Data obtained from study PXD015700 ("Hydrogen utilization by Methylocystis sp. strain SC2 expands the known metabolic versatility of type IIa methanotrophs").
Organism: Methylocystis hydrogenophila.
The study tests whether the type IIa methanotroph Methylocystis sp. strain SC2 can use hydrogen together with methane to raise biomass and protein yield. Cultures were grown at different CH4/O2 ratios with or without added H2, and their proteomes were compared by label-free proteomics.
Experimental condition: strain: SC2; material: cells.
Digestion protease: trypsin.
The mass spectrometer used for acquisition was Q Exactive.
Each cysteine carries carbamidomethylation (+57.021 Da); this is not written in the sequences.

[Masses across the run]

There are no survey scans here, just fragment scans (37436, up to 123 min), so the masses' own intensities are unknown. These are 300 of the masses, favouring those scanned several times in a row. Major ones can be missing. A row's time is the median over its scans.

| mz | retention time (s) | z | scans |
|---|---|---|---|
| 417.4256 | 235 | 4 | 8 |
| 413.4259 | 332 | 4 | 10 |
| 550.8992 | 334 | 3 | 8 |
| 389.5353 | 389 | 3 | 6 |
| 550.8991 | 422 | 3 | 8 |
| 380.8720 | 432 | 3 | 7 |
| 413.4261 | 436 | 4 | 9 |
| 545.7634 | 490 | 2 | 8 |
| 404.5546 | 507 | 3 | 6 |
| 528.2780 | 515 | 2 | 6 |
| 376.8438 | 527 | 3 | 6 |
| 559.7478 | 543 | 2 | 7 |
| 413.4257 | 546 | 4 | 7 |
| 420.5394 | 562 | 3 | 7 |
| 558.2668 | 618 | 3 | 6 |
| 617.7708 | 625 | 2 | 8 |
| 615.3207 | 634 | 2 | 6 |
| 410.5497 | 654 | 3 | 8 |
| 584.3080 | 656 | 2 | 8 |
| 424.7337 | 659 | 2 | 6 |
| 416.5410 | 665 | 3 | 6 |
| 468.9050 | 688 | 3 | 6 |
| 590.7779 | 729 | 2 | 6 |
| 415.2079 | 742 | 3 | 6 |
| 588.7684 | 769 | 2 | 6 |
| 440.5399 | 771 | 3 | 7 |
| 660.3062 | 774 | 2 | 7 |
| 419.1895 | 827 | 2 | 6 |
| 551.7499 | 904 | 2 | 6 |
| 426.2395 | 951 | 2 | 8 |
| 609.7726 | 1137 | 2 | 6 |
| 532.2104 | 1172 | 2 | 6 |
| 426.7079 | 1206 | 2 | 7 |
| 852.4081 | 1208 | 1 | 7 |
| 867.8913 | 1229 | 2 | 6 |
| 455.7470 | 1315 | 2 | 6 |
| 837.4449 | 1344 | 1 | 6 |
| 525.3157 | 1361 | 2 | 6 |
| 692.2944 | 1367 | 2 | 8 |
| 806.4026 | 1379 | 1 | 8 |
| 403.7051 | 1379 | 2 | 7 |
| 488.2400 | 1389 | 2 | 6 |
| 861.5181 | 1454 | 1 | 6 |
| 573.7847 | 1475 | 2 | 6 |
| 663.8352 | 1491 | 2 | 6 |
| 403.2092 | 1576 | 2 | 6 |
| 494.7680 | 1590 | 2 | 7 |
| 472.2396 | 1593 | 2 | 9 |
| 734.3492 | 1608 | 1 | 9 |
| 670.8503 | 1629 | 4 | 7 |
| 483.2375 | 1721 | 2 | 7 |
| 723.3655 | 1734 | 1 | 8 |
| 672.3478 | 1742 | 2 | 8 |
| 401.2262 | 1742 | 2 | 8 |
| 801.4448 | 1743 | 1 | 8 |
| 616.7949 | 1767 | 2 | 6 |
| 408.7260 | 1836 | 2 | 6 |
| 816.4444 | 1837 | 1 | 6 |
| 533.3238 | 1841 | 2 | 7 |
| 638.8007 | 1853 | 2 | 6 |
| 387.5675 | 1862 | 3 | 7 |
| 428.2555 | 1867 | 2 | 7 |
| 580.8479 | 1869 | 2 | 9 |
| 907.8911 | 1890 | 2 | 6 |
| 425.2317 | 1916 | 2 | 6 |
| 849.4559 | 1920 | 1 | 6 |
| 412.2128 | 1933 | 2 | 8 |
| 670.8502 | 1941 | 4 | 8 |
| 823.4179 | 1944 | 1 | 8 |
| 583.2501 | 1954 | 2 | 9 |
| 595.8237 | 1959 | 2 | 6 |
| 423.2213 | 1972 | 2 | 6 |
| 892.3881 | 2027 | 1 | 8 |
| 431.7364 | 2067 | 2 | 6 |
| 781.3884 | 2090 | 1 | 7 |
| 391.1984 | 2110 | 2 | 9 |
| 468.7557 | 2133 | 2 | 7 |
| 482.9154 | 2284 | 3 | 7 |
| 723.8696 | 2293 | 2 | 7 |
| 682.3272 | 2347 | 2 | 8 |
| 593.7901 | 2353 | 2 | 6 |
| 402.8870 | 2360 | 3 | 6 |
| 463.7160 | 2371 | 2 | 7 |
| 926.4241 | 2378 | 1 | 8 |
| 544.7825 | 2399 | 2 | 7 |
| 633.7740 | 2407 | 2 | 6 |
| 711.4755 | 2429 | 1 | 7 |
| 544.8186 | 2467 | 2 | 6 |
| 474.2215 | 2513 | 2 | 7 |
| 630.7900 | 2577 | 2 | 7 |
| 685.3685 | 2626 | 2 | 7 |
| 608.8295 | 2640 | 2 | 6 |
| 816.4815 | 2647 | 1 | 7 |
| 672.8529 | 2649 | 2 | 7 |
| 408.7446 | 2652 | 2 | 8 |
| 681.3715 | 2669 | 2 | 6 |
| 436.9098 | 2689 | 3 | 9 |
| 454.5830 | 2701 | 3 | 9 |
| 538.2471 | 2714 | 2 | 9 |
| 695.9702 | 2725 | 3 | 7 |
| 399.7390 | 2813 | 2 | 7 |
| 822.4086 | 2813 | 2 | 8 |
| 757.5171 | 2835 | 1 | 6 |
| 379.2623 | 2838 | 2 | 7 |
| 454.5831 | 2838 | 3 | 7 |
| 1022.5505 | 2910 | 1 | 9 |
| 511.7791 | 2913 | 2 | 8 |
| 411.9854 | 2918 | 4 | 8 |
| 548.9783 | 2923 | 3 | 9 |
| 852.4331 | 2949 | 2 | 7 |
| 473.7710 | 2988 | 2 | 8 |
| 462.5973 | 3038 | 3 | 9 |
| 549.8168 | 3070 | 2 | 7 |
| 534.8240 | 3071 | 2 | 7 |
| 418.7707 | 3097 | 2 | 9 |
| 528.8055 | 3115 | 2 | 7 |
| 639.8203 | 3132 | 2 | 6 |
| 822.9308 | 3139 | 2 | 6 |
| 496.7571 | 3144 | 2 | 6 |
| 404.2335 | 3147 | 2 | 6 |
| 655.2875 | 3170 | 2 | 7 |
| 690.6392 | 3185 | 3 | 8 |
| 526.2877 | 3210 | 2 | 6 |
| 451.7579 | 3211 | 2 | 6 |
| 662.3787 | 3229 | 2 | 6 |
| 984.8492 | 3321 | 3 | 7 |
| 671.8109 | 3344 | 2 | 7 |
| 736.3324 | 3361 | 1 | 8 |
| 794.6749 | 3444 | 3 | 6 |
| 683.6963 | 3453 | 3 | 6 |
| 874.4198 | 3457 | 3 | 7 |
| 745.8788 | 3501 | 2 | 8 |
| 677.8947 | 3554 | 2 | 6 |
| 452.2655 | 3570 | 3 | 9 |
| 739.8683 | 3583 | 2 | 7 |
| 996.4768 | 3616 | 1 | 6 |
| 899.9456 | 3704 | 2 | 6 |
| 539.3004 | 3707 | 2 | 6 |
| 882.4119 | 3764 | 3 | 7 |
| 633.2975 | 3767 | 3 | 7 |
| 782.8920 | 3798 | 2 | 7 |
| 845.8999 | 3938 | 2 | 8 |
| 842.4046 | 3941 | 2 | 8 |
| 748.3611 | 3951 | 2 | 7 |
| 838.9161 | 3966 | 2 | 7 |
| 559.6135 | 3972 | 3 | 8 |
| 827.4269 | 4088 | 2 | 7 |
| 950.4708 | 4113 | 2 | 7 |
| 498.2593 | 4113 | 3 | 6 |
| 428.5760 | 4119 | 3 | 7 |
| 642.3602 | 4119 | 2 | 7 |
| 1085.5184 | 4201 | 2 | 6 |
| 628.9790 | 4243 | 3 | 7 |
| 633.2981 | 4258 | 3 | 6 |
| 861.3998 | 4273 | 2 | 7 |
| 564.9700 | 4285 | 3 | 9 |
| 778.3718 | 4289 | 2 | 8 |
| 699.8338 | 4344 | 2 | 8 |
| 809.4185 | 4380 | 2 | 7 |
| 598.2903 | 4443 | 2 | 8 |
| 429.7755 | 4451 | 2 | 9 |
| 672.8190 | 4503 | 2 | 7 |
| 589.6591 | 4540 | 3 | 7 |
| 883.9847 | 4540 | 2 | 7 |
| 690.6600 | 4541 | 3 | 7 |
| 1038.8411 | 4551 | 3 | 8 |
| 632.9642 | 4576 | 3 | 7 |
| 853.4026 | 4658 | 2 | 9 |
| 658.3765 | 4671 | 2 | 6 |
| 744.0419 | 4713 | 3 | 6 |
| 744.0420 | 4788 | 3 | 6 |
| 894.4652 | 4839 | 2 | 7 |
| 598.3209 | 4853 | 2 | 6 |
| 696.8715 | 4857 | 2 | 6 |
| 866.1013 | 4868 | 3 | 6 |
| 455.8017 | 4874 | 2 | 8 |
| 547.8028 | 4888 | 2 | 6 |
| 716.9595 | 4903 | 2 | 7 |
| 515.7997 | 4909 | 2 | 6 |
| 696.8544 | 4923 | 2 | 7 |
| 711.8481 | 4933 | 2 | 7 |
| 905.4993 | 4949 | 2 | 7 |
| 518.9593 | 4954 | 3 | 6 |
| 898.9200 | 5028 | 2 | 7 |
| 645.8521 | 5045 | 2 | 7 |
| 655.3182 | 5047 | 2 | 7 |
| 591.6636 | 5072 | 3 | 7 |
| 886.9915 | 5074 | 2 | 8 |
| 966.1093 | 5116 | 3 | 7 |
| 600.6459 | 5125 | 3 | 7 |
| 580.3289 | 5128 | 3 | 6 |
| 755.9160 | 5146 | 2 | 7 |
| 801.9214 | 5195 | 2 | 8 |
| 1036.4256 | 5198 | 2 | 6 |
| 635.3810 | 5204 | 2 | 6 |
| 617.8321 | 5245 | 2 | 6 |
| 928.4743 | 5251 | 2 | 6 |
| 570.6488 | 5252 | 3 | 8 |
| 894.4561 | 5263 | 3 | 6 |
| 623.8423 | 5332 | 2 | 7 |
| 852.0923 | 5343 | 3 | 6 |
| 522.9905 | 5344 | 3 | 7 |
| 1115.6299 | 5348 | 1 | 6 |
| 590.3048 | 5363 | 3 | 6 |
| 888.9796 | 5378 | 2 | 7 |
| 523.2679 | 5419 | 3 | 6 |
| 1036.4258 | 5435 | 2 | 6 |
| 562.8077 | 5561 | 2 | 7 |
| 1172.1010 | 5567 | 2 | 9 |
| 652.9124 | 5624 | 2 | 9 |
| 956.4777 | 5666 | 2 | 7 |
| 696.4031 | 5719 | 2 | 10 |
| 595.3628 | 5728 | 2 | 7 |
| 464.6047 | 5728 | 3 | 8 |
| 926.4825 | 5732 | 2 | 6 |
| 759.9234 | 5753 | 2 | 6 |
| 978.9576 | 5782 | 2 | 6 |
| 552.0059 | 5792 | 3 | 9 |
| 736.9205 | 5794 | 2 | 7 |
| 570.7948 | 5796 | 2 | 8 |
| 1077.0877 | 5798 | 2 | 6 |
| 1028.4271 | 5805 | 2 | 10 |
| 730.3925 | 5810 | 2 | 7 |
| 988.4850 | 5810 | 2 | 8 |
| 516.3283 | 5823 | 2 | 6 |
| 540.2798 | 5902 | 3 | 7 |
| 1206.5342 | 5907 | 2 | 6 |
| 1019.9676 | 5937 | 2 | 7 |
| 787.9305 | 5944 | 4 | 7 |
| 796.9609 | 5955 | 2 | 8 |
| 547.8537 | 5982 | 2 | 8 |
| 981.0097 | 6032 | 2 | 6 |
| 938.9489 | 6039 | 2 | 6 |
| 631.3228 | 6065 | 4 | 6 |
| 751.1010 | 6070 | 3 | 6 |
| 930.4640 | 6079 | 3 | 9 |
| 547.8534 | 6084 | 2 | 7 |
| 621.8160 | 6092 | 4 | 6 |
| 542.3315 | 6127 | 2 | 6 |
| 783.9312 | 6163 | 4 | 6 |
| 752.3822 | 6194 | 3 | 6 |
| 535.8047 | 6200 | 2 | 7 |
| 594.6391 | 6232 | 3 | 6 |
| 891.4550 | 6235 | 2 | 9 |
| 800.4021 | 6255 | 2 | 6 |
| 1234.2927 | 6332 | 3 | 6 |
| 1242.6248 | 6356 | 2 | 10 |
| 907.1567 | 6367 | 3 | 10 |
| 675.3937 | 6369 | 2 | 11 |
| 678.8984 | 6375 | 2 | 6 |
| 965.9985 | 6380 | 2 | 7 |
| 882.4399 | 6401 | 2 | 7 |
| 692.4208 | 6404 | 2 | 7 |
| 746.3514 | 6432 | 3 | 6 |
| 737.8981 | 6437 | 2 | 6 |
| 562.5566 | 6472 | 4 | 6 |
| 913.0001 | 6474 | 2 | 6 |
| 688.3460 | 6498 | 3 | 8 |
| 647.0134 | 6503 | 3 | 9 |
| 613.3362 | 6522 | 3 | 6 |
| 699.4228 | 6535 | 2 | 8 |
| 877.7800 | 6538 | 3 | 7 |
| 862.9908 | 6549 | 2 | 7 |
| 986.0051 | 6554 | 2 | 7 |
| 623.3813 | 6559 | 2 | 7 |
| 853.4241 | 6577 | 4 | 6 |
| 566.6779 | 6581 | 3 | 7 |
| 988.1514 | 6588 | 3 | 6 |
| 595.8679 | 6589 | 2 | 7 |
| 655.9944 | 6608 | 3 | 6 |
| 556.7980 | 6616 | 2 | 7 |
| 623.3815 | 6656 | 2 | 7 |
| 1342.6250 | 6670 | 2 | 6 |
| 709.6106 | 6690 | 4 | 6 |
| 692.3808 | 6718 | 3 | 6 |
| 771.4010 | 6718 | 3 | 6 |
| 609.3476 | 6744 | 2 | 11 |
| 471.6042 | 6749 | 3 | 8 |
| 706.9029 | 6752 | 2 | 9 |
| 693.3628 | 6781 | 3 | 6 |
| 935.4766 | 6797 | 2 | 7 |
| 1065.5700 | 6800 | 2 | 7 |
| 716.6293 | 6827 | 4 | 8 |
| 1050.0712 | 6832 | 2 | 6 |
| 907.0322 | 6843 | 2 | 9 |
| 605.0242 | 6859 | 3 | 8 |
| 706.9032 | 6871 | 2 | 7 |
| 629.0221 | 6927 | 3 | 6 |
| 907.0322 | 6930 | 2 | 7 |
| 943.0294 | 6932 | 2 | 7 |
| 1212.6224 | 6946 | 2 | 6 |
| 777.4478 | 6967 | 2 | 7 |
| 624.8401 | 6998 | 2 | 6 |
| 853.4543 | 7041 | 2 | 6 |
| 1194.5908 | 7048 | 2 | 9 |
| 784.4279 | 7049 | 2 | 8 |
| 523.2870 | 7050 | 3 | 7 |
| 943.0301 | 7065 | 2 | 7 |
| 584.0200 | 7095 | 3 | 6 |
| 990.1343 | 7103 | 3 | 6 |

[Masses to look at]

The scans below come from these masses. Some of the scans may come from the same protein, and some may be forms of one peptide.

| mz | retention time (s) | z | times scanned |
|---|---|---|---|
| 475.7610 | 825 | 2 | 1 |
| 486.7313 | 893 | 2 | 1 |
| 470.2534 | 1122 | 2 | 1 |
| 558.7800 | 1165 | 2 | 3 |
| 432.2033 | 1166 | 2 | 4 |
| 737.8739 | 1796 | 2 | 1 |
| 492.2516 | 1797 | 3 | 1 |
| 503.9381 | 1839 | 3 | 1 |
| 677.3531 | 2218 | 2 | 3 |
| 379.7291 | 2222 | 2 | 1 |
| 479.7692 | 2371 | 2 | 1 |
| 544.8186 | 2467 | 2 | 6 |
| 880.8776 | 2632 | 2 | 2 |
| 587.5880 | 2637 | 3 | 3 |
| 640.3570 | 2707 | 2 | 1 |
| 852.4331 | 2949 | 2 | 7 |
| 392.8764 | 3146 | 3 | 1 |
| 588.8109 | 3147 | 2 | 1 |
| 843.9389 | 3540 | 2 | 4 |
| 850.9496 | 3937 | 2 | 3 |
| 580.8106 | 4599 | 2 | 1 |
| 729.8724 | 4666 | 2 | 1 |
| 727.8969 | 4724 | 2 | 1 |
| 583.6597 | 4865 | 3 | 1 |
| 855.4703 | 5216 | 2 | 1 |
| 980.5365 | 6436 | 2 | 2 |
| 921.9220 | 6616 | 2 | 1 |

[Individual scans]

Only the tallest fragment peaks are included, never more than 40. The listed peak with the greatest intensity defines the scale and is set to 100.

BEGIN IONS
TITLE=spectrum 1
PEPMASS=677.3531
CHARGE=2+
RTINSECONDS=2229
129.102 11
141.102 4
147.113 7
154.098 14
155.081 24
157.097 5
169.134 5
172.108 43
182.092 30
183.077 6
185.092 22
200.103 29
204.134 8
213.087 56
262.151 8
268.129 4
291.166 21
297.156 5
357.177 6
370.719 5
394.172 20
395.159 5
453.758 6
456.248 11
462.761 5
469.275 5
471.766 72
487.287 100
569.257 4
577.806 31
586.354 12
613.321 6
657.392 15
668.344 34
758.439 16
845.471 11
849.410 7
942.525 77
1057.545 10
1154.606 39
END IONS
Plausible peptides: {"QAPDPSTAVP(+15.99)VAGK": 0.35}
Protein: Cold shock domain-containing protein (EHO51_06875, A0A3G8M434, Methylocystis rosea), if the peptide is right
Peak assignments: y1-H2O = 129.102 | y1 = 147.113 | internal PS-CO = 157.097 | a2 = 172.108 | b2-H2O = 182.092 | b2-NH3 = 183.077 | internal PS = 185.092 | b2 = 200.103 | y2 = 204.134 | internal PD = 213.087 | b3 = 297.156 | internal PSTA = 357.177 | y8-H2O++ = 370.719 | b4-H2O = 394.172 | b4-NH3 = 395.159 | internal PSTAV = 456.248 | y10-H2O++ = 462.761 | y10++ = 471.766 | y5 = 487.287 | internal PDPSTA = 569.257 | y12++ = 577.806 | y6 = 586.354 | y13++ = 613.321 | y7 = 657.392 | p-H2O++ = 668.344 | y8 = 758.439 | y9 = 845.471 | b9-H2O = 849.410 | y10 = 942.525 | y11 = 1057.545 | y12 = 1154.606

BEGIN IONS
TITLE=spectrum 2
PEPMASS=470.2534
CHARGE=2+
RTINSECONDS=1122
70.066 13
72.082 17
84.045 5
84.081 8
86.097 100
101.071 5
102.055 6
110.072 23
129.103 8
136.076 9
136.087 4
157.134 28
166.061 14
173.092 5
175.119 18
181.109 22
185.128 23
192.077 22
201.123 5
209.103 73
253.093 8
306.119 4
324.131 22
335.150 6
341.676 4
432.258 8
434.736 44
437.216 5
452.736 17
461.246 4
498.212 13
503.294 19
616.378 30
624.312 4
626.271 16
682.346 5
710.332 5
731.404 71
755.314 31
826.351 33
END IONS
Plausible peptides: {"AHDLATVGR": 0.99}
Protein: Uncharacterized protein (EHO51_01775, A0A3G8MCC2, Methylocystis rosea)
Peak assignments: immonium V = 72.082 | immonium L/I = 86.097 | immonium H = 110.072 | internal AT = 173.092 | y1 = 175.119 | a2 = 181.109 | internal TV = 201.123 | b2 = 209.103 | internal HD = 253.093 | b3-H2O = 306.119 | b3 = 324.131 | y4 = 432.258 | y8++ = 434.736 | b4 = 437.216 | p-H2O++ = 461.246 | y5 = 503.294 | y6 = 616.378 | y7 = 731.404
Apparently also in the isolation window: IAEQYCR, 2+, precursor 470.22. Ions: b2 = 185.128 | y2 = 335.150 | y3 = 498.212 | y4 = 626.271 | y5 = 755.314 | y6 = 826.351

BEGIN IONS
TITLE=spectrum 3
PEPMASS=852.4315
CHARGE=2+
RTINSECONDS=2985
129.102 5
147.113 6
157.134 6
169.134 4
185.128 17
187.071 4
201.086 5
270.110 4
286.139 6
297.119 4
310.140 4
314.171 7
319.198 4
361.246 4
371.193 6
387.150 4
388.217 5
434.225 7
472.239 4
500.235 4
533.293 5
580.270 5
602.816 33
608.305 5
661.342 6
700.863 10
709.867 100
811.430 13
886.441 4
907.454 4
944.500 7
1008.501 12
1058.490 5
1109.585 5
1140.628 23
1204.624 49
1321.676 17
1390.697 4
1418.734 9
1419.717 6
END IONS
Plausible peptides: {"LAEGQ(+0.98)PVTM(+15.99)QVVDTAK": 0.99}
Protein: Cold shock domain-containing protein (EHO51_06875, A0A3G8M434, Methylocystis rosea)
Peak assignments: y1-H2O = 129.102 | y1 = 147.113 | a2 = 157.134 | b2 = 185.128 | b3 = 314.171 | y3 = 319.198 | b4 = 371.193 | internal AEGQ(+0.98) = 387.150 | y4 = 434.225 | a5 = 472.239 | b5 = 500.235 | y5 = 533.293 | y11++ = 602.816 | y8 = 907.454 | y9-CH4SO = 944.500 | y9 = 1008.501 | y11-CH4SO = 1140.628 | y11 = 1204.624 | y13 = 1390.697

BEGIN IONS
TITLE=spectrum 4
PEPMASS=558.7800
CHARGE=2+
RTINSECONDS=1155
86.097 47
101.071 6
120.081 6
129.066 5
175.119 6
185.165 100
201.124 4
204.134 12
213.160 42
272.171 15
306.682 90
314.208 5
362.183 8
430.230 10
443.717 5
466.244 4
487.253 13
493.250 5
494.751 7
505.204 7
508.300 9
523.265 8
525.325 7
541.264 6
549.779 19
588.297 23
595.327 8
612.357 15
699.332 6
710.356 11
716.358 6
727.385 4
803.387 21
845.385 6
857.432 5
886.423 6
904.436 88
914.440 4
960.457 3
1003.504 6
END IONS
Plausible peptides: {"AGGGFDSPRPR": 0.99}
Protein: Cold shock domain-containing protein (EHO51_06875, A0A3G8M434, Methylocystis rosea)
Peak assignments: a2 = 101.071 | immonium F = 120.081 | b2 = 129.066 | y1 = 175.119 | y2 = 272.171 | y5++ = 306.682 | y8++ = 466.244 | y9++ = 494.751 | b6 = 505.204 | y4-NH3 = 508.300 | y10++ = 523.265 | y4 = 525.325 | p-H2O++ = 549.779 | y5-NH3 = 595.327 | y5 = 612.357 | y6-NH3 = 710.356 | y6 = 727.385 | b9 = 845.385 | y7-NH3 = 857.432 | y8-NH3 = 914.440

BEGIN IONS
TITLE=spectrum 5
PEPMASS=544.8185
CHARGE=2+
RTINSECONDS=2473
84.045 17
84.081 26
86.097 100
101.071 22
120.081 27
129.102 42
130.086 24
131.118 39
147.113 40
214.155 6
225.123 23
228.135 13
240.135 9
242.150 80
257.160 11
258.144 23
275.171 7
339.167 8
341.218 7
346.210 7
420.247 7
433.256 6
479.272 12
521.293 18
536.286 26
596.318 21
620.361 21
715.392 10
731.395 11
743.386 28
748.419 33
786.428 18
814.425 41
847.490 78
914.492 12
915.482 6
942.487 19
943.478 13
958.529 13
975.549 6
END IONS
Plausible peptides: {"LQVQVTSSVK": 0.99}
Protein: Cold shock domain-containing protein (EHO51_06875, A0A3G8M434, Methylocystis rosea)
Peak assignments: immonium Q-NH3 = 84.045 | immonium K-NH3 = 84.081 | immonium L/I = 86.097 | immonium Q = 101.071 | y1-H2O = 129.102 | y1-NH3 = 130.086 | y1 = 147.113 | a2 = 214.155 | b2-NH3 = 225.123 | internal QV = 228.135 | b2 = 242.150 | b3 = 341.218 | y4 = 420.247 | y9-H2O++ = 479.272 | y5 = 521.293 | y6 = 620.361 | y7-NH3 = 731.395 | y7 = 748.419 | y8 = 847.490 | y9-NH3 = 958.529 | y9 = 975.549

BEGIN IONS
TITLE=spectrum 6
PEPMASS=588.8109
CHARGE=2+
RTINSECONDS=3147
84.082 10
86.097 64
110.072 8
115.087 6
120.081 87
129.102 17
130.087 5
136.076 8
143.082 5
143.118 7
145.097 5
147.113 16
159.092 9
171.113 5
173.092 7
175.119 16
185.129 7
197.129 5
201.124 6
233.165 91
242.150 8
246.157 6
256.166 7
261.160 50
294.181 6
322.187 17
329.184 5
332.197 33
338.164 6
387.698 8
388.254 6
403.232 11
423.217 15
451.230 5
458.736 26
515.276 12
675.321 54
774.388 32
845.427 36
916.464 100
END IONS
Plausible peptides: {"FLAAVSHEFR": 0.99}
Protein: histidine kinase (F7D13_12965, A0ABX6EJB6, Methylocystis rosea)
Peak assignments: immonium L/I = 86.097 | immonium H = 110.072 | internal AA-CO = 115.087 | immonium F = 120.081 | internal AA = 143.082 | internal AV-CO = 143.118 | internal AV = 171.113 | y1 = 175.119 | internal LA = 185.129 | a2 = 233.165 | internal AAV = 242.150 | internal LAA = 256.166 | b2 = 261.160 | y2 = 322.187 | internal AAVS = 329.184 | b3 = 332.197 | y5++ = 338.164 | y6++ = 387.698 | b4 = 403.232 | y7++ = 423.217 | y3 = 451.230 | y8++ = 458.736 | y9++ = 515.276 | y5 = 675.321 | y6 = 774.388 | y7 = 845.427 | y8 = 916.464

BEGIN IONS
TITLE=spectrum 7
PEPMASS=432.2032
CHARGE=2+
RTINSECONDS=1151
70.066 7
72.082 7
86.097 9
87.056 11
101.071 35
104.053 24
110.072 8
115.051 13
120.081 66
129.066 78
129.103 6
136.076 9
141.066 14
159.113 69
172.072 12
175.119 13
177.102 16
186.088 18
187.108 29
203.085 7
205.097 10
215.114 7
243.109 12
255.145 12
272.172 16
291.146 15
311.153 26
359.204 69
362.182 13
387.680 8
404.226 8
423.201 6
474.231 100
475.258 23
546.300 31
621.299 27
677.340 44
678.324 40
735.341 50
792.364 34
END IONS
Against scan 4, the neutral mass is about 253.15 Da lighter. The peaks in common include that scan's b2, y1 and y2. Shifted by that mass: that scan's y5 to 359.204 (y3 here), y6 to 474.231 (y4 here).
Plausible peptides: {"AGGGFDSPR": 0.99}
Protein: Cold shock domain-containing protein (EHO51_06875, A0A3G8M434, Methylocystis rosea)
Peak assignments: immonium P = 70.066 | internal GG-CO = 87.056 | a2 = 101.071 | internal GG = 115.051 | immonium F = 120.081 | b2 = 129.066 | internal GGG = 172.072 | y1 = 175.119 | internal GF-CO = 177.102 | b3 = 186.088 | internal GF = 205.097 | a4 = 215.114 | b4 = 243.109 | y2-NH3 = 255.145 | y2 = 272.172 | y5++ = 311.153 | y3 = 359.204 | y8-H2O++ = 387.680 | p-H2O++ = 423.201 | y4 = 474.231 | y5 = 621.299 | y6 = 678.324 | y7 = 735.341 | y8 = 792.364

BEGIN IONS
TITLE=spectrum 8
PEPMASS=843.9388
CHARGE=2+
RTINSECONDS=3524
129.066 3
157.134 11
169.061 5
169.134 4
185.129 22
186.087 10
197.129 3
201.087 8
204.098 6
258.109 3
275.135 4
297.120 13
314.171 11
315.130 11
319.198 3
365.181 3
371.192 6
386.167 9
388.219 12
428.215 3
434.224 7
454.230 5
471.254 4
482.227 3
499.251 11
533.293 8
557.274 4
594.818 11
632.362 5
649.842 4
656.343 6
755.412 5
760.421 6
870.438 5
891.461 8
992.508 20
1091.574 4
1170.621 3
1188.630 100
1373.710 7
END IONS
Against scan 3, the neutral mass is about 16.99 Da lighter. The peaks in common include scan 3's b2, b3, b4, y3, y4 and y5. Shifted by that mass: scan 3's y13 to 1373.710.
Plausible peptides: {"LAEGQPVTMQVVDTAK": 0.99}
Protein: Cold shock domain-containing protein (EHO51_06875, A0A3G8M434, Methylocystis rosea)
Peak assignments: a2 = 157.134 | internal PV-CO = 169.134 | b2 = 185.129 | internal GQ = 186.087 | internal PV = 197.129 | internal AE = 201.087 | internal AEG = 258.109 | internal EGQ-H2O = 297.120 | b3 = 314.171 | internal EGQ = 315.130 | y3 = 319.198 | b4 = 371.192 | internal AEGQ = 386.167 | y4 = 434.224 | a5 = 471.254 | b5-NH3 = 482.227 | b5 = 499.251 | y5 = 533.293 | internal PVTMQ = 557.274 | y11++ = 594.818 | y6 = 632.362 | y12-H2O++ = 649.842 | internal PVTMQV = 656.343 | y7 = 760.421 | y8 = 891.461 | y9 = 992.508 | y10 = 1091.574 | y11-H2O = 1170.621 | y11 = 1188.630 | y13 = 1373.710

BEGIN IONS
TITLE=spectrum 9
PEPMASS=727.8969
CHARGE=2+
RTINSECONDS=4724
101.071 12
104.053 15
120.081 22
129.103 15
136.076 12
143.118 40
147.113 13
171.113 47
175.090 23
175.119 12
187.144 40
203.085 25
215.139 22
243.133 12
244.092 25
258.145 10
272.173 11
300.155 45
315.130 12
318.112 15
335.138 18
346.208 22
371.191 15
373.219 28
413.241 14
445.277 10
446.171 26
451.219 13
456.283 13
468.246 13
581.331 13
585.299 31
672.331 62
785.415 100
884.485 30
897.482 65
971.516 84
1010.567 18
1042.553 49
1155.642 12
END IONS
Plausible peptides: {"GLELASVISPDTPR": 0.99}
Protein: histidine kinase (F7D13_12965, A0ABX6EJB6, Methylocystis rosea)
Peak assignments: a2 = 143.118 | b2 = 171.113 | y1 = 175.119 | internal LE-CO = 215.139 | internal LE = 243.133 | internal ASV = 258.145 | y2 = 272.173 | b3 = 300.155 | y3 = 373.219 | b4 = 413.241 | y5 = 585.299 | y6 = 672.331 | y7 = 785.415 | y8 = 884.485 | y9 = 971.516 | y10 = 1042.553 | y11 = 1155.642

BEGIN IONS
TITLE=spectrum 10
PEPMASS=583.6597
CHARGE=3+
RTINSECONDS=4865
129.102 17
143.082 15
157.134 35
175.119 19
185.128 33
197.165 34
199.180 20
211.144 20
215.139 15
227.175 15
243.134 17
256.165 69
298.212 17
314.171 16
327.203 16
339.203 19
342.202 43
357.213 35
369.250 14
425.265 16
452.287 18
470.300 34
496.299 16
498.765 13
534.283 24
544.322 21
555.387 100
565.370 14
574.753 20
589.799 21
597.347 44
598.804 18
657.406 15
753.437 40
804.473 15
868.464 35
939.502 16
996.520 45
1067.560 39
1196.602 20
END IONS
Plausible peptides: {"AALLAIEAGADGVTAHLR": 0.99}
Protein: Pyridoxine 5'-phosphate synthase (pdxJ, A0ABX6EJL5, Methylocystis rosea)
Peak assignments: b2 = 143.082 | internal AL-CO = 157.134 | y1 = 175.119 | internal AL = 185.128 | internal LL-CO = 199.180 | internal IE-CO = 215.139 | internal LL = 227.175 | internal IE = 243.134 | b3 = 256.165 | internal ALL = 298.212 | internal AIE = 314.171 | b4 = 369.250 | y3 = 425.265 | y4 = 496.299 | y10++ = 498.765 | y11++ = 534.283 | y12-H2O++ = 589.799 | y5 = 597.347 | y12++ = 598.804 | y8 = 868.464 | y9 = 939.502 | y11 = 1067.560 | y12 = 1196.602

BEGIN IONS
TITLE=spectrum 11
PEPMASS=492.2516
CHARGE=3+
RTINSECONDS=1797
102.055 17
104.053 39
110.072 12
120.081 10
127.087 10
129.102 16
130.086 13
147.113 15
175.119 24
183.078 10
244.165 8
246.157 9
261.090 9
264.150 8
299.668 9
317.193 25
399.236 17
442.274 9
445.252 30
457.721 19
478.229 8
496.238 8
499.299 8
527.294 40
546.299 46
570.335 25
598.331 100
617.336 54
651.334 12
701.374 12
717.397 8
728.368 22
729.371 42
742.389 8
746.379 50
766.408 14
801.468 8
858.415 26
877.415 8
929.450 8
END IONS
Plausible peptides: {"RLEQAMEATQAAR": 0.99}
Protein: Uncharacterized protein (EHO51_01775, A0A3G8MCC2, Methylocystis rosea)
Peak assignments: immonium E = 102.055 | immonium M = 104.053 | b2-NH3++ = 127.087 | y1 = 175.119 | y2 = 246.157 | internal ME = 261.090 | b4++ = 264.150 | b5++ = 299.668 | y3 = 317.193 | b3 = 399.236 | y4 = 445.252 | a4 = 499.299 | b4 = 527.294 | y5 = 546.299 | a5 = 570.335 | b5 = 598.331 | y6 = 617.336 | a6 = 701.374 | y7-H2O = 728.368 | b6 = 729.371 | y7 = 746.379 | b7 = 858.415 | y8 = 877.415 | b8 = 929.450

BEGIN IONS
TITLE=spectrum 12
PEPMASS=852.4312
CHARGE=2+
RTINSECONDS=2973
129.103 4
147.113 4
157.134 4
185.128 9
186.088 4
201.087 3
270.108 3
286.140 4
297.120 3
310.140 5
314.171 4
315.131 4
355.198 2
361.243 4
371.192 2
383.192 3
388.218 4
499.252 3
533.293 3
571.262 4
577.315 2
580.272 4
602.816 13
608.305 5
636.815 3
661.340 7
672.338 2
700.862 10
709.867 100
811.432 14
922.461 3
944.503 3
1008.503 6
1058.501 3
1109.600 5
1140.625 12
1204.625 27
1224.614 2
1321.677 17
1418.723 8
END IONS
Plausible peptides: {"LAEGQPVTM(+15.99)QVVDTAK picked at isotope +1": 0.65, "LAEGQ(+0.98)PVTM(+15.99)QVVDTAK": 0.15}
The 1 Da shift has two readings: isotope or deamidation.
Protein: Cold shock domain-containing protein (EHO51_06875, A0A3G8M434, Methylocystis rosea), if the peptide is right
Peak assignments (best match): y1-H2O = 129.103 | y1 = 147.113 | a2 = 157.134 | b2 = 185.128 | internal EGQ-H2O = 297.120 | b3 = 314.171 | internal EGQ = 315.131 | b4 = 371.192 | b5 = 499.252 | y5 = 533.293 | y11++ = 602.816 | internal PVTM(+15.99)QV = 672.338 | y9-CH4SO = 944.503 | y9 = 1008.503 | y11-CH4SO = 1140.625 | y11 = 1204.625

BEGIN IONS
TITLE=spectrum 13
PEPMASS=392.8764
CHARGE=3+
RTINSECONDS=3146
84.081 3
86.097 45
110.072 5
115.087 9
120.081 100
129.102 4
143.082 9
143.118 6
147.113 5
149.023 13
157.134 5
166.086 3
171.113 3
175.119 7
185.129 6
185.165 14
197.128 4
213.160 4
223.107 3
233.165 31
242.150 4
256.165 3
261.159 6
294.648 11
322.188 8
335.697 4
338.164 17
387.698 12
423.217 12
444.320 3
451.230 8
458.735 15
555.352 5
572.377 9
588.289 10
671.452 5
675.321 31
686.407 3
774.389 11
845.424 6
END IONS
The same neutral mass as scan 6, in a different charge state and at about the same time. The peaks in common include that scan's y3, y5, y5++, y6, y6++, y7, y7++ and y8++.
Plausible peptides: {"FLAAVSHEFR": 0.99}
Protein: histidine kinase (F7D13_12965, A0ABX6EJB6, Methylocystis rosea)
Peak assignments: immonium L/I = 86.097 | immonium H = 110.072 | internal AA-CO = 115.087 | immonium F = 120.081 | internal AA = 143.082 | internal AV-CO = 143.118 | internal LA-CO = 157.134 | internal AV = 171.113 | y1 = 175.119 | internal LA = 185.129 | a2 = 233.165 | internal AAV = 242.150 | internal LAA = 256.165 | b2 = 261.159 | y4++ = 294.648 | y2 = 322.188 | y5++ = 338.164 | y6++ = 387.698 | y7++ = 423.217 | y3 = 451.230 | y8++ = 458.735 | y4 = 588.289 | y5 = 675.321 | y6 = 774.389 | y7 = 845.424

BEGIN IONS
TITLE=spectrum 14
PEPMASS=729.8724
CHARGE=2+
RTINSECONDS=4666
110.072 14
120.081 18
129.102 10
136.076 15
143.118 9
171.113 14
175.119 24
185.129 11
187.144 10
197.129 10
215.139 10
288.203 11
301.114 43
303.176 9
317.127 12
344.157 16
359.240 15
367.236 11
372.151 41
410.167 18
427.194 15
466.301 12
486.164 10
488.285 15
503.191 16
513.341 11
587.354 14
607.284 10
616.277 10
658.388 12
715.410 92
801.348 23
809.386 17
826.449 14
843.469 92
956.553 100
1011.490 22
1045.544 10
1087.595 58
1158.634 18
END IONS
Plausible peptides: {"ADNAMLQGAVEALR": 0.99}
Protein: Uncharacterized protein (EHO51_01775, A0A3G8MCC2, Methylocystis rosea)
Peak assignments: internal AV-CO = 143.118 | internal AV = 171.113 | y1 = 175.119 | internal AL = 185.129 | y2 = 288.203 | b3 = 301.114 | internal NAM = 317.127 | a4 = 344.157 | y3 = 359.240 | b4 = 372.151 | b5-NH3 = 486.164 | y4 = 488.285 | b5 = 503.191 | y5 = 587.354 | b6 = 616.277 | y6 = 658.388 | y7 = 715.410 | y8-NH3 = 826.449 | y8 = 843.469 | y9 = 956.553 | y10 = 1087.595 | y11 = 1158.634

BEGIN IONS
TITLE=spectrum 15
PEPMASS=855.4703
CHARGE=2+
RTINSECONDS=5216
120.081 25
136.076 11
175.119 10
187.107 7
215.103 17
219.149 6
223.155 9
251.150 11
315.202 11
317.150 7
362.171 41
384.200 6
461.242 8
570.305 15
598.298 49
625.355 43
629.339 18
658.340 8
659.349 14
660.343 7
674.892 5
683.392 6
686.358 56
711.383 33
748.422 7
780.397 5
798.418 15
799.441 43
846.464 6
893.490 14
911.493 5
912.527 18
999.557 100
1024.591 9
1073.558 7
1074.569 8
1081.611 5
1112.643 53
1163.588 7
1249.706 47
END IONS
Plausible peptides: {"DVFVHISILGPSGVNR": 0.99}
Protein: Cold shock domain-containing protein (EHO51_06875, A0A3G8M434, Methylocystis rosea)
Peak assignments: immonium F = 120.081 | y1 = 175.119 | a2 = 187.107 | b2 = 215.103 | internal HI-CO = 223.155 | internal HI = 251.150 | b3 = 362.171 | internal FVH = 384.200 | b4 = 461.242 | a5 = 570.305 | b5 = 598.298 | y12++ = 625.355 | y6 = 629.339 | y13++ = 674.892 | a6 = 683.392 | y7 = 686.358 | b6 = 711.383 | y14++ = 748.422 | b7-H2O = 780.397 | b7 = 798.418 | y8 = 799.441 | p-H2O++ = 846.464 | b8-H2O = 893.490 | b8 = 911.493 | y9 = 912.527 | y10 = 999.557 | b9 = 1024.591 | b10 = 1081.611 | y11 = 1112.643 | y12 = 1249.706

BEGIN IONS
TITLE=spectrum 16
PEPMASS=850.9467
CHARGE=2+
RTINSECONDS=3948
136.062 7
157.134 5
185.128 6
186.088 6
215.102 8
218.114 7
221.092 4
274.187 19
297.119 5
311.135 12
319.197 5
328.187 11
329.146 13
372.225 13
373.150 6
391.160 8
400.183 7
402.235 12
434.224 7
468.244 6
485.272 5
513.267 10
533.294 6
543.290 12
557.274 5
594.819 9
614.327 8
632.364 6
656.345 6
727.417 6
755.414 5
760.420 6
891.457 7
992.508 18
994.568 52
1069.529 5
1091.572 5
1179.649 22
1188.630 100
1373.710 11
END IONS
Against scan 8, this peptide measures about 14.02 Da heavier. Recurring here: that scan's y6, y7, y8, y9, y10, y11, y11++ and y13. Shifted by that mass: scan 8's b3 to 328.187, b5 to 513.267.
Plausible peptides: {"LAE(+14.02)GQPVTMQVVDTAK": 0.90}
Protein: Cold shock domain-containing protein (EHO51_06875, A0A3G8M434, Methylocystis rosea)
Peak assignments: a2 = 157.134 | b2 = 185.128 | internal GQ = 186.088 | internal AE(+14.02) = 215.102 | internal E(+14.02)GQ-H2O = 311.135 | y3 = 319.197 | b3 = 328.187 | internal E(+14.02)GQ = 329.146 | internal AE(+14.02)GQ = 400.183 | y4 = 434.224 | a5 = 485.272 | b5 = 513.267 | y5 = 533.294 | internal PVTMQ = 557.274 | y11++ = 594.819 | y6 = 632.364 | internal PVTMQV = 656.345 | y7 = 760.420 | y8 = 891.457 | y9 = 992.508 | b10 = 1069.529 | y10 = 1091.572 | y11 = 1188.630 | y13 = 1373.710

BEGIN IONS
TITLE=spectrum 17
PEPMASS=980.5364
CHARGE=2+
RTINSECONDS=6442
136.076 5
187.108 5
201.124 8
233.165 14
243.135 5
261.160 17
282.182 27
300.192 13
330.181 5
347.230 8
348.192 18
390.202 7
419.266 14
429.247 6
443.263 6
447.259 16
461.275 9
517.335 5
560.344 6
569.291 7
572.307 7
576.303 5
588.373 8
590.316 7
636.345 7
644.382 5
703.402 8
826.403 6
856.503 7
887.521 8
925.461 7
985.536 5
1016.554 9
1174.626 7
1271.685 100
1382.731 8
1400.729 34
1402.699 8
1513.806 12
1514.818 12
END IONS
Plausible peptides: no confident match

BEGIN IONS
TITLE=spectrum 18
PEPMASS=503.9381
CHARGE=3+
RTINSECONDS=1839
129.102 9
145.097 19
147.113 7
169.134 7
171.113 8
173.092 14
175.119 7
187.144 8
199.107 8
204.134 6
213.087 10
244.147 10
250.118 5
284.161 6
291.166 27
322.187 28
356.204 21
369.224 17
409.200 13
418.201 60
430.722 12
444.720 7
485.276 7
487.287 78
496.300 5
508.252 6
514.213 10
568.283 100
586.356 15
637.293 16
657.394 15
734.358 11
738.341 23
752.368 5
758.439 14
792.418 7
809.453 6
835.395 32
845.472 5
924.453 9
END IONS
Plausible peptides: {"RQAPDPSTAVP(+15.99)VAGK": 0.40}
Protein: Cold shock domain-containing protein (EHO51_06875, A0A3G8M434, Methylocystis rosea), if the peptide is right
Peak assignments: y1-H2O = 129.102 | internal TA-CO = 145.097 | y1 = 147.113 | internal AV = 171.113 | internal TA = 173.092 | y2 = 204.134 | internal PD = 213.087 | y5++ = 244.147 | internal AVP(+15.99) = 284.161 | b3 = 356.204 | y5 = 487.287 | b5 = 568.283 | y6 = 586.356 | y7 = 657.394 | b7-H2O = 734.358 | b7 = 752.368 | y8 = 758.439 | y9 = 845.472 | b9 = 924.453

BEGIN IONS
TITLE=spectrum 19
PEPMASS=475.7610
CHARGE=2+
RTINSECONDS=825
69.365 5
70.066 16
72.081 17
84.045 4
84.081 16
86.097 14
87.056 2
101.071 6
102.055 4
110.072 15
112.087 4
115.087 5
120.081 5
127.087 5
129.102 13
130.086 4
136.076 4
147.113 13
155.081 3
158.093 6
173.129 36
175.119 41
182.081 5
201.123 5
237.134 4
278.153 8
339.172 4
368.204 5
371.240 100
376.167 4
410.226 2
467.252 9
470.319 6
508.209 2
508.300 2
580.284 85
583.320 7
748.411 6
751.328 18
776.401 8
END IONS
Plausible peptides: {"GGPRPDPVR": 0.95}
Protein: Pyridoxine 5'-phosphate synthase (pdxJ, A0ABX6EJL5, Methylocystis rosea)
Peak assignments: immonium P = 70.066 | immonium V = 72.081 | a2 = 87.056 | immonium R-NH3 = 112.087 | internal GP-CO = 127.087 | internal GP = 155.081 | y1-NH3 = 158.093 | y1 = 175.119 | b7++ = 339.172 | b4 = 368.204 | y3 = 371.240 | y7-NH3++ = 410.226 | p-NH3++ = 467.252 | b6 = 580.284 | y5 = 583.320 | a8 = 748.411 | b8 = 776.401

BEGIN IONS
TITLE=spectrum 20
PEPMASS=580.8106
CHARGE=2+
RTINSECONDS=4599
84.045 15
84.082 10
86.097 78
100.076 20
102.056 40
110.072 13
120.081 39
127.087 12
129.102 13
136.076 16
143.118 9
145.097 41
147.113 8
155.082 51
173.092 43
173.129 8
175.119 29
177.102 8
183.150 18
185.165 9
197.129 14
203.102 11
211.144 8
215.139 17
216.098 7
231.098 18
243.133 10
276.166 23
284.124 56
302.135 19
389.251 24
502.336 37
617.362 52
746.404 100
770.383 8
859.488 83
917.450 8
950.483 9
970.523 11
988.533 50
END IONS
Plausible peptides: {"ATELEDLLTR": 0.99}
Protein: Uncharacterized protein (EHO51_01775, A0A3G8MCC2, Methylocystis rosea)
Peak assignments: immonium E-H2O = 84.045 | immonium L/I = 86.097 | immonium E = 102.056 | a2 = 145.097 | b2-H2O = 155.082 | b2 = 173.092 | y1 = 175.119 | internal LT-H2O = 197.129 | internal TE-CO = 203.102 | internal LT = 215.139 | internal TE = 231.098 | internal EL = 243.133 | y2 = 276.166 | b3-H2O = 284.124 | b3 = 302.135 | y3 = 389.251 | y4 = 502.336 | y5 = 617.362 | y6 = 746.404 | y7 = 859.488 | y8-H2O = 970.523 | y8 = 988.533

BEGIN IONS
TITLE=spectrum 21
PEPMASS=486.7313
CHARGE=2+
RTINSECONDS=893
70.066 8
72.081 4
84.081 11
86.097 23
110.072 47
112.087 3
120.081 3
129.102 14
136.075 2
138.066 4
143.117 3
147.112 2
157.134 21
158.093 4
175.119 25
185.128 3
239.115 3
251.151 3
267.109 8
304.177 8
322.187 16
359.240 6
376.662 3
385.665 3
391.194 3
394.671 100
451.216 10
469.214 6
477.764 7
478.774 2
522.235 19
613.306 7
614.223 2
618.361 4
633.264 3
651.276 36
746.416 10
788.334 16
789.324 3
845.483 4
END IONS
Plausible peptides: {"ALHEMTDR": 0.99}
Protein: Uncharacterized protein (EHO51_01775, A0A3G8MCC2, Methylocystis rosea)
Peak assignments: immonium L/I = 86.097 | immonium H = 110.072 | immonium R-NH3 = 112.087 | a2 = 157.134 | y1-NH3 = 158.093 | y1 = 175.119 | b2 = 185.128 | internal HE-CO = 239.115 | internal LH = 251.151 | internal HE = 267.109 | b3-H2O = 304.177 | b3 = 322.187 | y6-H2O++ = 385.665 | y3 = 391.194 | y6++ = 394.671 | y7++ = 451.216 | y4 = 522.235 | y5-H2O = 633.264 | y5 = 651.276 | y6 = 788.334

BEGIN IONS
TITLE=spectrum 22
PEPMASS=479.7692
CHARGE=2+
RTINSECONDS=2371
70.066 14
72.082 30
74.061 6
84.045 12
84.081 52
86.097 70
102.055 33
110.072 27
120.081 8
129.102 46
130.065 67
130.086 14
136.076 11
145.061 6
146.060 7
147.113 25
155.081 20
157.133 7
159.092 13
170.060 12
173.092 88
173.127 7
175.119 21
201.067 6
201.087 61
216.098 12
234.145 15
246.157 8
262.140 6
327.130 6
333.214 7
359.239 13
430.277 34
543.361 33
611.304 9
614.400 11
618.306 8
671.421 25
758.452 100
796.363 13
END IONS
Plausible peptides: {"AESGALALAR": 0.99}
Protein: histidine kinase (F7D13_12965, A0ABX6EJB6, Methylocystis rosea)
Peak assignments: immonium E-H2O = 84.045 | immonium L/I = 86.097 | immonium E = 102.055 | internal SG = 145.061 | a2 = 173.092 | y1 = 175.119 | b2 = 201.087 | internal SGA = 216.098 | y2 = 246.157 | b4-H2O = 327.130 | y3 = 359.239 | y4 = 430.277 | y5 = 543.361 | y6 = 614.400 | y7 = 671.421 | y8 = 758.452

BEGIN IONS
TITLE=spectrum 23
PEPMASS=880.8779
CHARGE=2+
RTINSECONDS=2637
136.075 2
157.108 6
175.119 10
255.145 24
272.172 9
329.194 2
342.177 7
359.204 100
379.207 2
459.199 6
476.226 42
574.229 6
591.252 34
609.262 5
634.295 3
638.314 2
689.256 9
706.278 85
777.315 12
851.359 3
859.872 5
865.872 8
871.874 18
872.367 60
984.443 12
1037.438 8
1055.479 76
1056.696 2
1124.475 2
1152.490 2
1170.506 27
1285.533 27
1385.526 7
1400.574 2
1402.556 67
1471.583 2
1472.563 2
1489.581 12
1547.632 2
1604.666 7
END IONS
Plausible peptides: {"RGFDDDAPYSYDSPR": 0.99}
Protein: Cold shock domain-containing protein (EHO51_06875, A0A3G8M434, Methylocystis rosea)
Peak assignments: immonium Y = 136.075 | y1-H2O = 157.108 | y1 = 175.119 | y2-NH3 = 255.145 | y2 = 272.172 | y3-NH3 = 342.177 | y3 = 359.204 | b4-NH3 = 459.199 | b4 = 476.226 | b5-NH3 = 574.229 | b5 = 591.252 | b6-NH3 = 689.256 | b6 = 706.278 | b7 = 777.315 | p-H2O++ = 871.874 | p-NH3++ = 872.367 | y8 = 984.443 | b9 = 1037.438 | y9 = 1055.479 | b10 = 1124.475 | y10-H2O = 1152.490 | y10 = 1170.506 | y11 = 1285.533 | b12-NH3 = 1385.526 | y12 = 1400.574 | b12 = 1402.556 | b13-H2O = 1471.583 | b13-NH3 = 1472.563 | b13 = 1489.581 | y13 = 1547.632

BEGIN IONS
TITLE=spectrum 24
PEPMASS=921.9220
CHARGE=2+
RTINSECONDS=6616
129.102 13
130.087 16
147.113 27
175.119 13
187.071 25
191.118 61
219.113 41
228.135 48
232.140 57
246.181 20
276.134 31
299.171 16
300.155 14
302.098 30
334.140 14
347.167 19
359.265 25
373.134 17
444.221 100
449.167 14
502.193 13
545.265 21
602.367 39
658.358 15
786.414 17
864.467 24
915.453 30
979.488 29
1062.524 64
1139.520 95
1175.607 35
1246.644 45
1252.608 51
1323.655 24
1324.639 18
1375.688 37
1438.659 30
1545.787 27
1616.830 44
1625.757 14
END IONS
Plausible peptides: {"AFGEDALCDFDGWLVK": 0.99}
Protein: histidine kinase (F7D13_12965, A0ABX6EJB6, Methylocystis rosea)
Peak assignments: y1-H2O = 129.102 | y1-NH3 = 130.087 | y1 = 147.113 | internal GE = 187.071 | a2 = 191.118 | b2 = 219.113 | y2 = 246.181 | b3 = 276.134 | internal DAL = 300.155 | internal GED = 302.098 | internal FGE = 334.140 | y3 = 359.265 | internal GEDA = 373.134 | internal FGED = 449.167 | b5-H2O = 502.193 | y5 = 602.367 | y7 = 864.467 | y8 = 979.488 | y9 = 1139.520 | y10 = 1252.608 | y11 = 1323.655 | y12 = 1438.659

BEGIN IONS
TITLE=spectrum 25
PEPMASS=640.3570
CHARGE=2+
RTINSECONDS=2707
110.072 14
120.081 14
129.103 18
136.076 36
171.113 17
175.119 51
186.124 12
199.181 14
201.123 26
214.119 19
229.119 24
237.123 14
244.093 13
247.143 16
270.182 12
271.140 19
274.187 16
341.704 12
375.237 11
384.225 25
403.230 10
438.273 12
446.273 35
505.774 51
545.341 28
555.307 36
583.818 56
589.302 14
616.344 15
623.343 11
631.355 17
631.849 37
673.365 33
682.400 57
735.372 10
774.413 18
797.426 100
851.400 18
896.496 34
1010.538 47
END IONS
Plausible peptides: {"LGVNVDHVATVR": 0.99}
Protein: Pyridoxine 5'-phosphate synthase (pdxJ, A0ABX6EJL5, Methylocystis rosea)
Peak assignments: immonium H = 110.072 | b2 = 171.113 | y1 = 175.119 | internal VN-CO = 186.124 | internal TV = 201.123 | internal VN = 214.119 | b3 = 270.182 | internal GVN = 271.140 | y2 = 274.187 | y6++ = 341.704 | y3 = 375.237 | b4 = 384.225 | y4 = 446.273 | y9++ = 505.774 | y5 = 545.341 | y10++ = 555.307 | y11++ = 583.818 | p-H2O++ = 631.355 | p-NH3++ = 631.849 | y6 = 682.400 | b7 = 735.372 | y7 = 797.426 | y8 = 896.496 | y9 = 1010.538

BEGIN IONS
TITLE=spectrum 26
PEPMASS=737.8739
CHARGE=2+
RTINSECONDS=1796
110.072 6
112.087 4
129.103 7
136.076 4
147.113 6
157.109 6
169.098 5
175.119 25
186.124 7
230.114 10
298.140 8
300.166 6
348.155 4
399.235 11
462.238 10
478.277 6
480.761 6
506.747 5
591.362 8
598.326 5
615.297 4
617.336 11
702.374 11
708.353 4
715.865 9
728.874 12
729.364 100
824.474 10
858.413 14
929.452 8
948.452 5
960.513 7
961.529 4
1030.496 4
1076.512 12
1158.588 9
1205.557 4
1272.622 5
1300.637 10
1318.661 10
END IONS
The same neutral mass as scan 11, in a different charge state and at about the same time. Recurring here: that scan's b3, b5, b6, b7, b8, y1 and y6.
Plausible peptides: {"RLEQAMEATQAAR": 0.99}
Protein: Uncharacterized protein (EHO51_01775, A0A3G8MCC2, Methylocystis rosea)
Peak assignments: immonium R-NH3 = 112.087 | y1-H2O = 157.109 | y1 = 175.119 | internal TQ = 230.114 | y3-NH3 = 300.166 | b3 = 399.235 | b9-H2O++ = 506.747 | b5 = 598.326 | b11++ = 615.297 | y6 = 617.336 | p-H2O++ = 728.874 | b6 = 729.364 | b7 = 858.413 | b8 = 929.452 | y9 = 948.452 | b9 = 1030.496 | y10 = 1076.512 | y11 = 1205.557 | b12 = 1300.637 | y12 = 1318.661

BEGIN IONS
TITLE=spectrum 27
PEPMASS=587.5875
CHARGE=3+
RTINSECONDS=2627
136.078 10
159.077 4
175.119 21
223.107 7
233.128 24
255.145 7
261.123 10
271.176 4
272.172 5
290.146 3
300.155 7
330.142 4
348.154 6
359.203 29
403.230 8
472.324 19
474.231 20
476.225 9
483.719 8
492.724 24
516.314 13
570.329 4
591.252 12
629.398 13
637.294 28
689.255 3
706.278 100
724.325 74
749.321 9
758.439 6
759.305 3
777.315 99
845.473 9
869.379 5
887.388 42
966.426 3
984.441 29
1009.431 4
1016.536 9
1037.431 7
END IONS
Same neutral mass as scan 23, in a different charge state and at about the same time. Recurring here: that scan's b5, b6, b7, b9, y1, y2, y3 and y8.
Plausible peptides: {"RGFDDDAPYSYDSPR": 0.99}
Protein: Cold shock domain-containing protein (EHO51_06875, A0A3G8M434, Methylocystis rosea)
Peak assignments: immonium Y = 136.078 | y1 = 175.119 | internal PY-CO = 233.128 | y2-NH3 = 255.145 | internal PY = 261.123 | y2 = 272.172 | internal PYS = 348.154 | y3 = 359.203 | y4 = 474.231 | b4 = 476.225 | y8-H2O++ = 483.719 | y8++ = 492.724 | b5 = 591.252 | y5 = 637.294 | b6-NH3 = 689.255 | b6 = 706.278 | y6 = 724.325 | a7 = 749.321 | b7-H2O = 759.305 | b7 = 777.315 | y7-H2O = 869.379 | y7 = 887.388 | y8-H2O = 966.426 | y8 = 984.441 | a9 = 1009.431 | b9 = 1037.431
Apparently also in the isolation window: GTGNSEIILDR, 2+, precursor 587.81. Ions: b2 = 159.077 | y2 = 290.146 | b4 = 330.142 | y3 = 403.230 | y4 = 516.314 | y5 = 629.398 | y6 = 758.439 | y7 = 845.473 | y9 = 1016.536

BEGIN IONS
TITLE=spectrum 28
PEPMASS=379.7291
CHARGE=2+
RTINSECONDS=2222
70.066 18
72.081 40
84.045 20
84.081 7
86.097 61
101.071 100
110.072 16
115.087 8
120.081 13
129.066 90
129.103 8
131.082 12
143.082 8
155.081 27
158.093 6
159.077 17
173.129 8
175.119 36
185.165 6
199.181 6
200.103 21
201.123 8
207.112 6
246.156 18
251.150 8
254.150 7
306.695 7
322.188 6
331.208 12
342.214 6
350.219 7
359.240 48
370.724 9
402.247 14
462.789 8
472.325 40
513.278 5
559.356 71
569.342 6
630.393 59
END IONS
Plausible peptides: {"QASLLAR": 0.99}
Protein: a variant or close relative of histidine kinase (F7D13_12965, A0ABX6EJB6, Methylocystis rosea)
Peak assignments: immonium Q-NH3 = 84.045 | immonium L/I = 86.097 | a1 = 101.071 | internal AS-CO = 131.082 | y1-NH3 = 158.093 | internal AS = 159.077 | internal SL-CO = 173.129 | y1 = 175.119 | b2 = 200.103 | internal SL = 201.123 | y2 = 246.156 | y6-H2O++ = 306.695 | y3-NH3 = 342.214 | y3 = 359.240 | p-H2O++ = 370.724 | y4 = 472.325 | y5 = 559.356 | y6 = 630.393

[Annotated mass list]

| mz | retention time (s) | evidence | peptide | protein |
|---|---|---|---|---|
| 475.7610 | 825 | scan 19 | GGPRPDPVR | pdxJ |
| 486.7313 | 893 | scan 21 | ALHEMTDR | Uncharacterized protein (A0A3G8MCC2) |
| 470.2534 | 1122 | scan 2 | AHDLATVGR | Uncharacterized protein (A0A3G8MCC2) |
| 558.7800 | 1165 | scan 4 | AGGGFDSPRPR | Cold shock domain-containing protein (A0A3G8M434) |
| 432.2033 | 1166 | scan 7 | AGGGFDSPR | Cold shock domain-containing protein (A0A3G8M434) |
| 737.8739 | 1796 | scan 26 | RLEQAMEATQAAR | Uncharacterized protein (A0A3G8MCC2) |
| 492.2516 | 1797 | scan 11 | RLEQAMEATQAAR | Uncharacterized protein (A0A3G8MCC2) |
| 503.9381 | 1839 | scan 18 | RQAPDPSTAVP(+15.99)VAGK (only a guess) | Cold shock domain-containing protein (A0A3G8M434), if the peptide is right |
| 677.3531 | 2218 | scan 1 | QAPDPSTAVP(+15.99)VAGK (only a guess) | Cold shock domain-containing protein (A0A3G8M434), if the peptide is right |
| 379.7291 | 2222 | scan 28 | QASLLAR | a variant or close relative of histidine kinase (A0ABX6EJB6) |
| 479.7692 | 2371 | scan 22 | AESGALALAR | histidine kinase (A0ABX6EJB6) |
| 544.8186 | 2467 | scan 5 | LQVQVTSSVK | Cold shock domain-containing protein (A0A3G8M434) |
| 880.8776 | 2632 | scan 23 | RGFDDDAPYSYDSPR | Cold shock domain-containing protein (A0A3G8M434) |
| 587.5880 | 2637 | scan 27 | RGFDDDAPYSYDSPR | Cold shock domain-containing protein (A0A3G8M434) |
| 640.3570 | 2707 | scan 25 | LGVNVDHVATVR | pdxJ |
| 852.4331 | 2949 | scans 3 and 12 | LAEGQ(+0.98)PVTM(+15.99)QVVDTAK | Cold shock domain-containing protein (A0A3G8M434) |
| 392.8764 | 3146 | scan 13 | FLAAVSHEFR | histidine kinase (A0ABX6EJB6) |
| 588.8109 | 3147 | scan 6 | FLAAVSHEFR | histidine kinase (A0ABX6EJB6) |
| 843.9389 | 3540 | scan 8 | LAEGQPVTMQVVDTAK | Cold shock domain-containing protein (A0A3G8M434) |
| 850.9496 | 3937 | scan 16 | LAE(+14.02)GQPVTMQVVDTAK | Cold shock domain-containing protein (A0A3G8M434) |
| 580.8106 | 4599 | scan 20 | ATELEDLLTR | Uncharacterized protein (A0A3G8MCC2) |
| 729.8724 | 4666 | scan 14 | ADNAMLQGAVEALR | Uncharacterized protein (A0A3G8MCC2) |
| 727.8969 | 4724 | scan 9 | GLELASVISPDTPR | histidine kinase (A0ABX6EJB6) |
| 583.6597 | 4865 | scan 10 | AALLAIEAGADGVTAHLR | pdxJ |
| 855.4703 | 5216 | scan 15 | DVFVHISILGPSGVNR | Cold shock domain-containing protein (A0A3G8M434) |
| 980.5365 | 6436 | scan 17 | not assigned | - |
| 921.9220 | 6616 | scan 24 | AFGEDALCDFDGWLVK | histidine kinase (A0ABX6EJB6) |

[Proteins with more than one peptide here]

- Scans 2, 11, 14, 20, 21 and 26: 5 peptides of Uncharacterized protein (EHO51_01775, A0A3G8MCC2, Methylocystis rosea). These scans cover residues 61-82, 128-135, 203-212 and 275-288 of its 342 residues.
- Scans 3, 4, 5, 7, 8, 15, 16, 23 and 27: 6 peptides of Cold shock domain-containing protein (EHO51_06875, A0A3G8M434, Methylocystis rosea). These scans cover residues 13-27, 99-108, 134-144 and 180-211 of its 221 residues. Scans 1, 12 and 18 may belong here too.
- Scans 6, 9, 13, 22, 24 and 28: 5 peptides of histidine kinase (F7D13_12965, A0ABX6EJB6, Methylocystis rosea) or of its close relatives.
- Scans 10, 19 and 25: 3 peptides of Pyridoxine 5'-phosphate synthase (pdxJ, A0ABX6EJL5, Methylocystis rosea). These scans cover residues 8-19 and 23-49 of its 251 residues.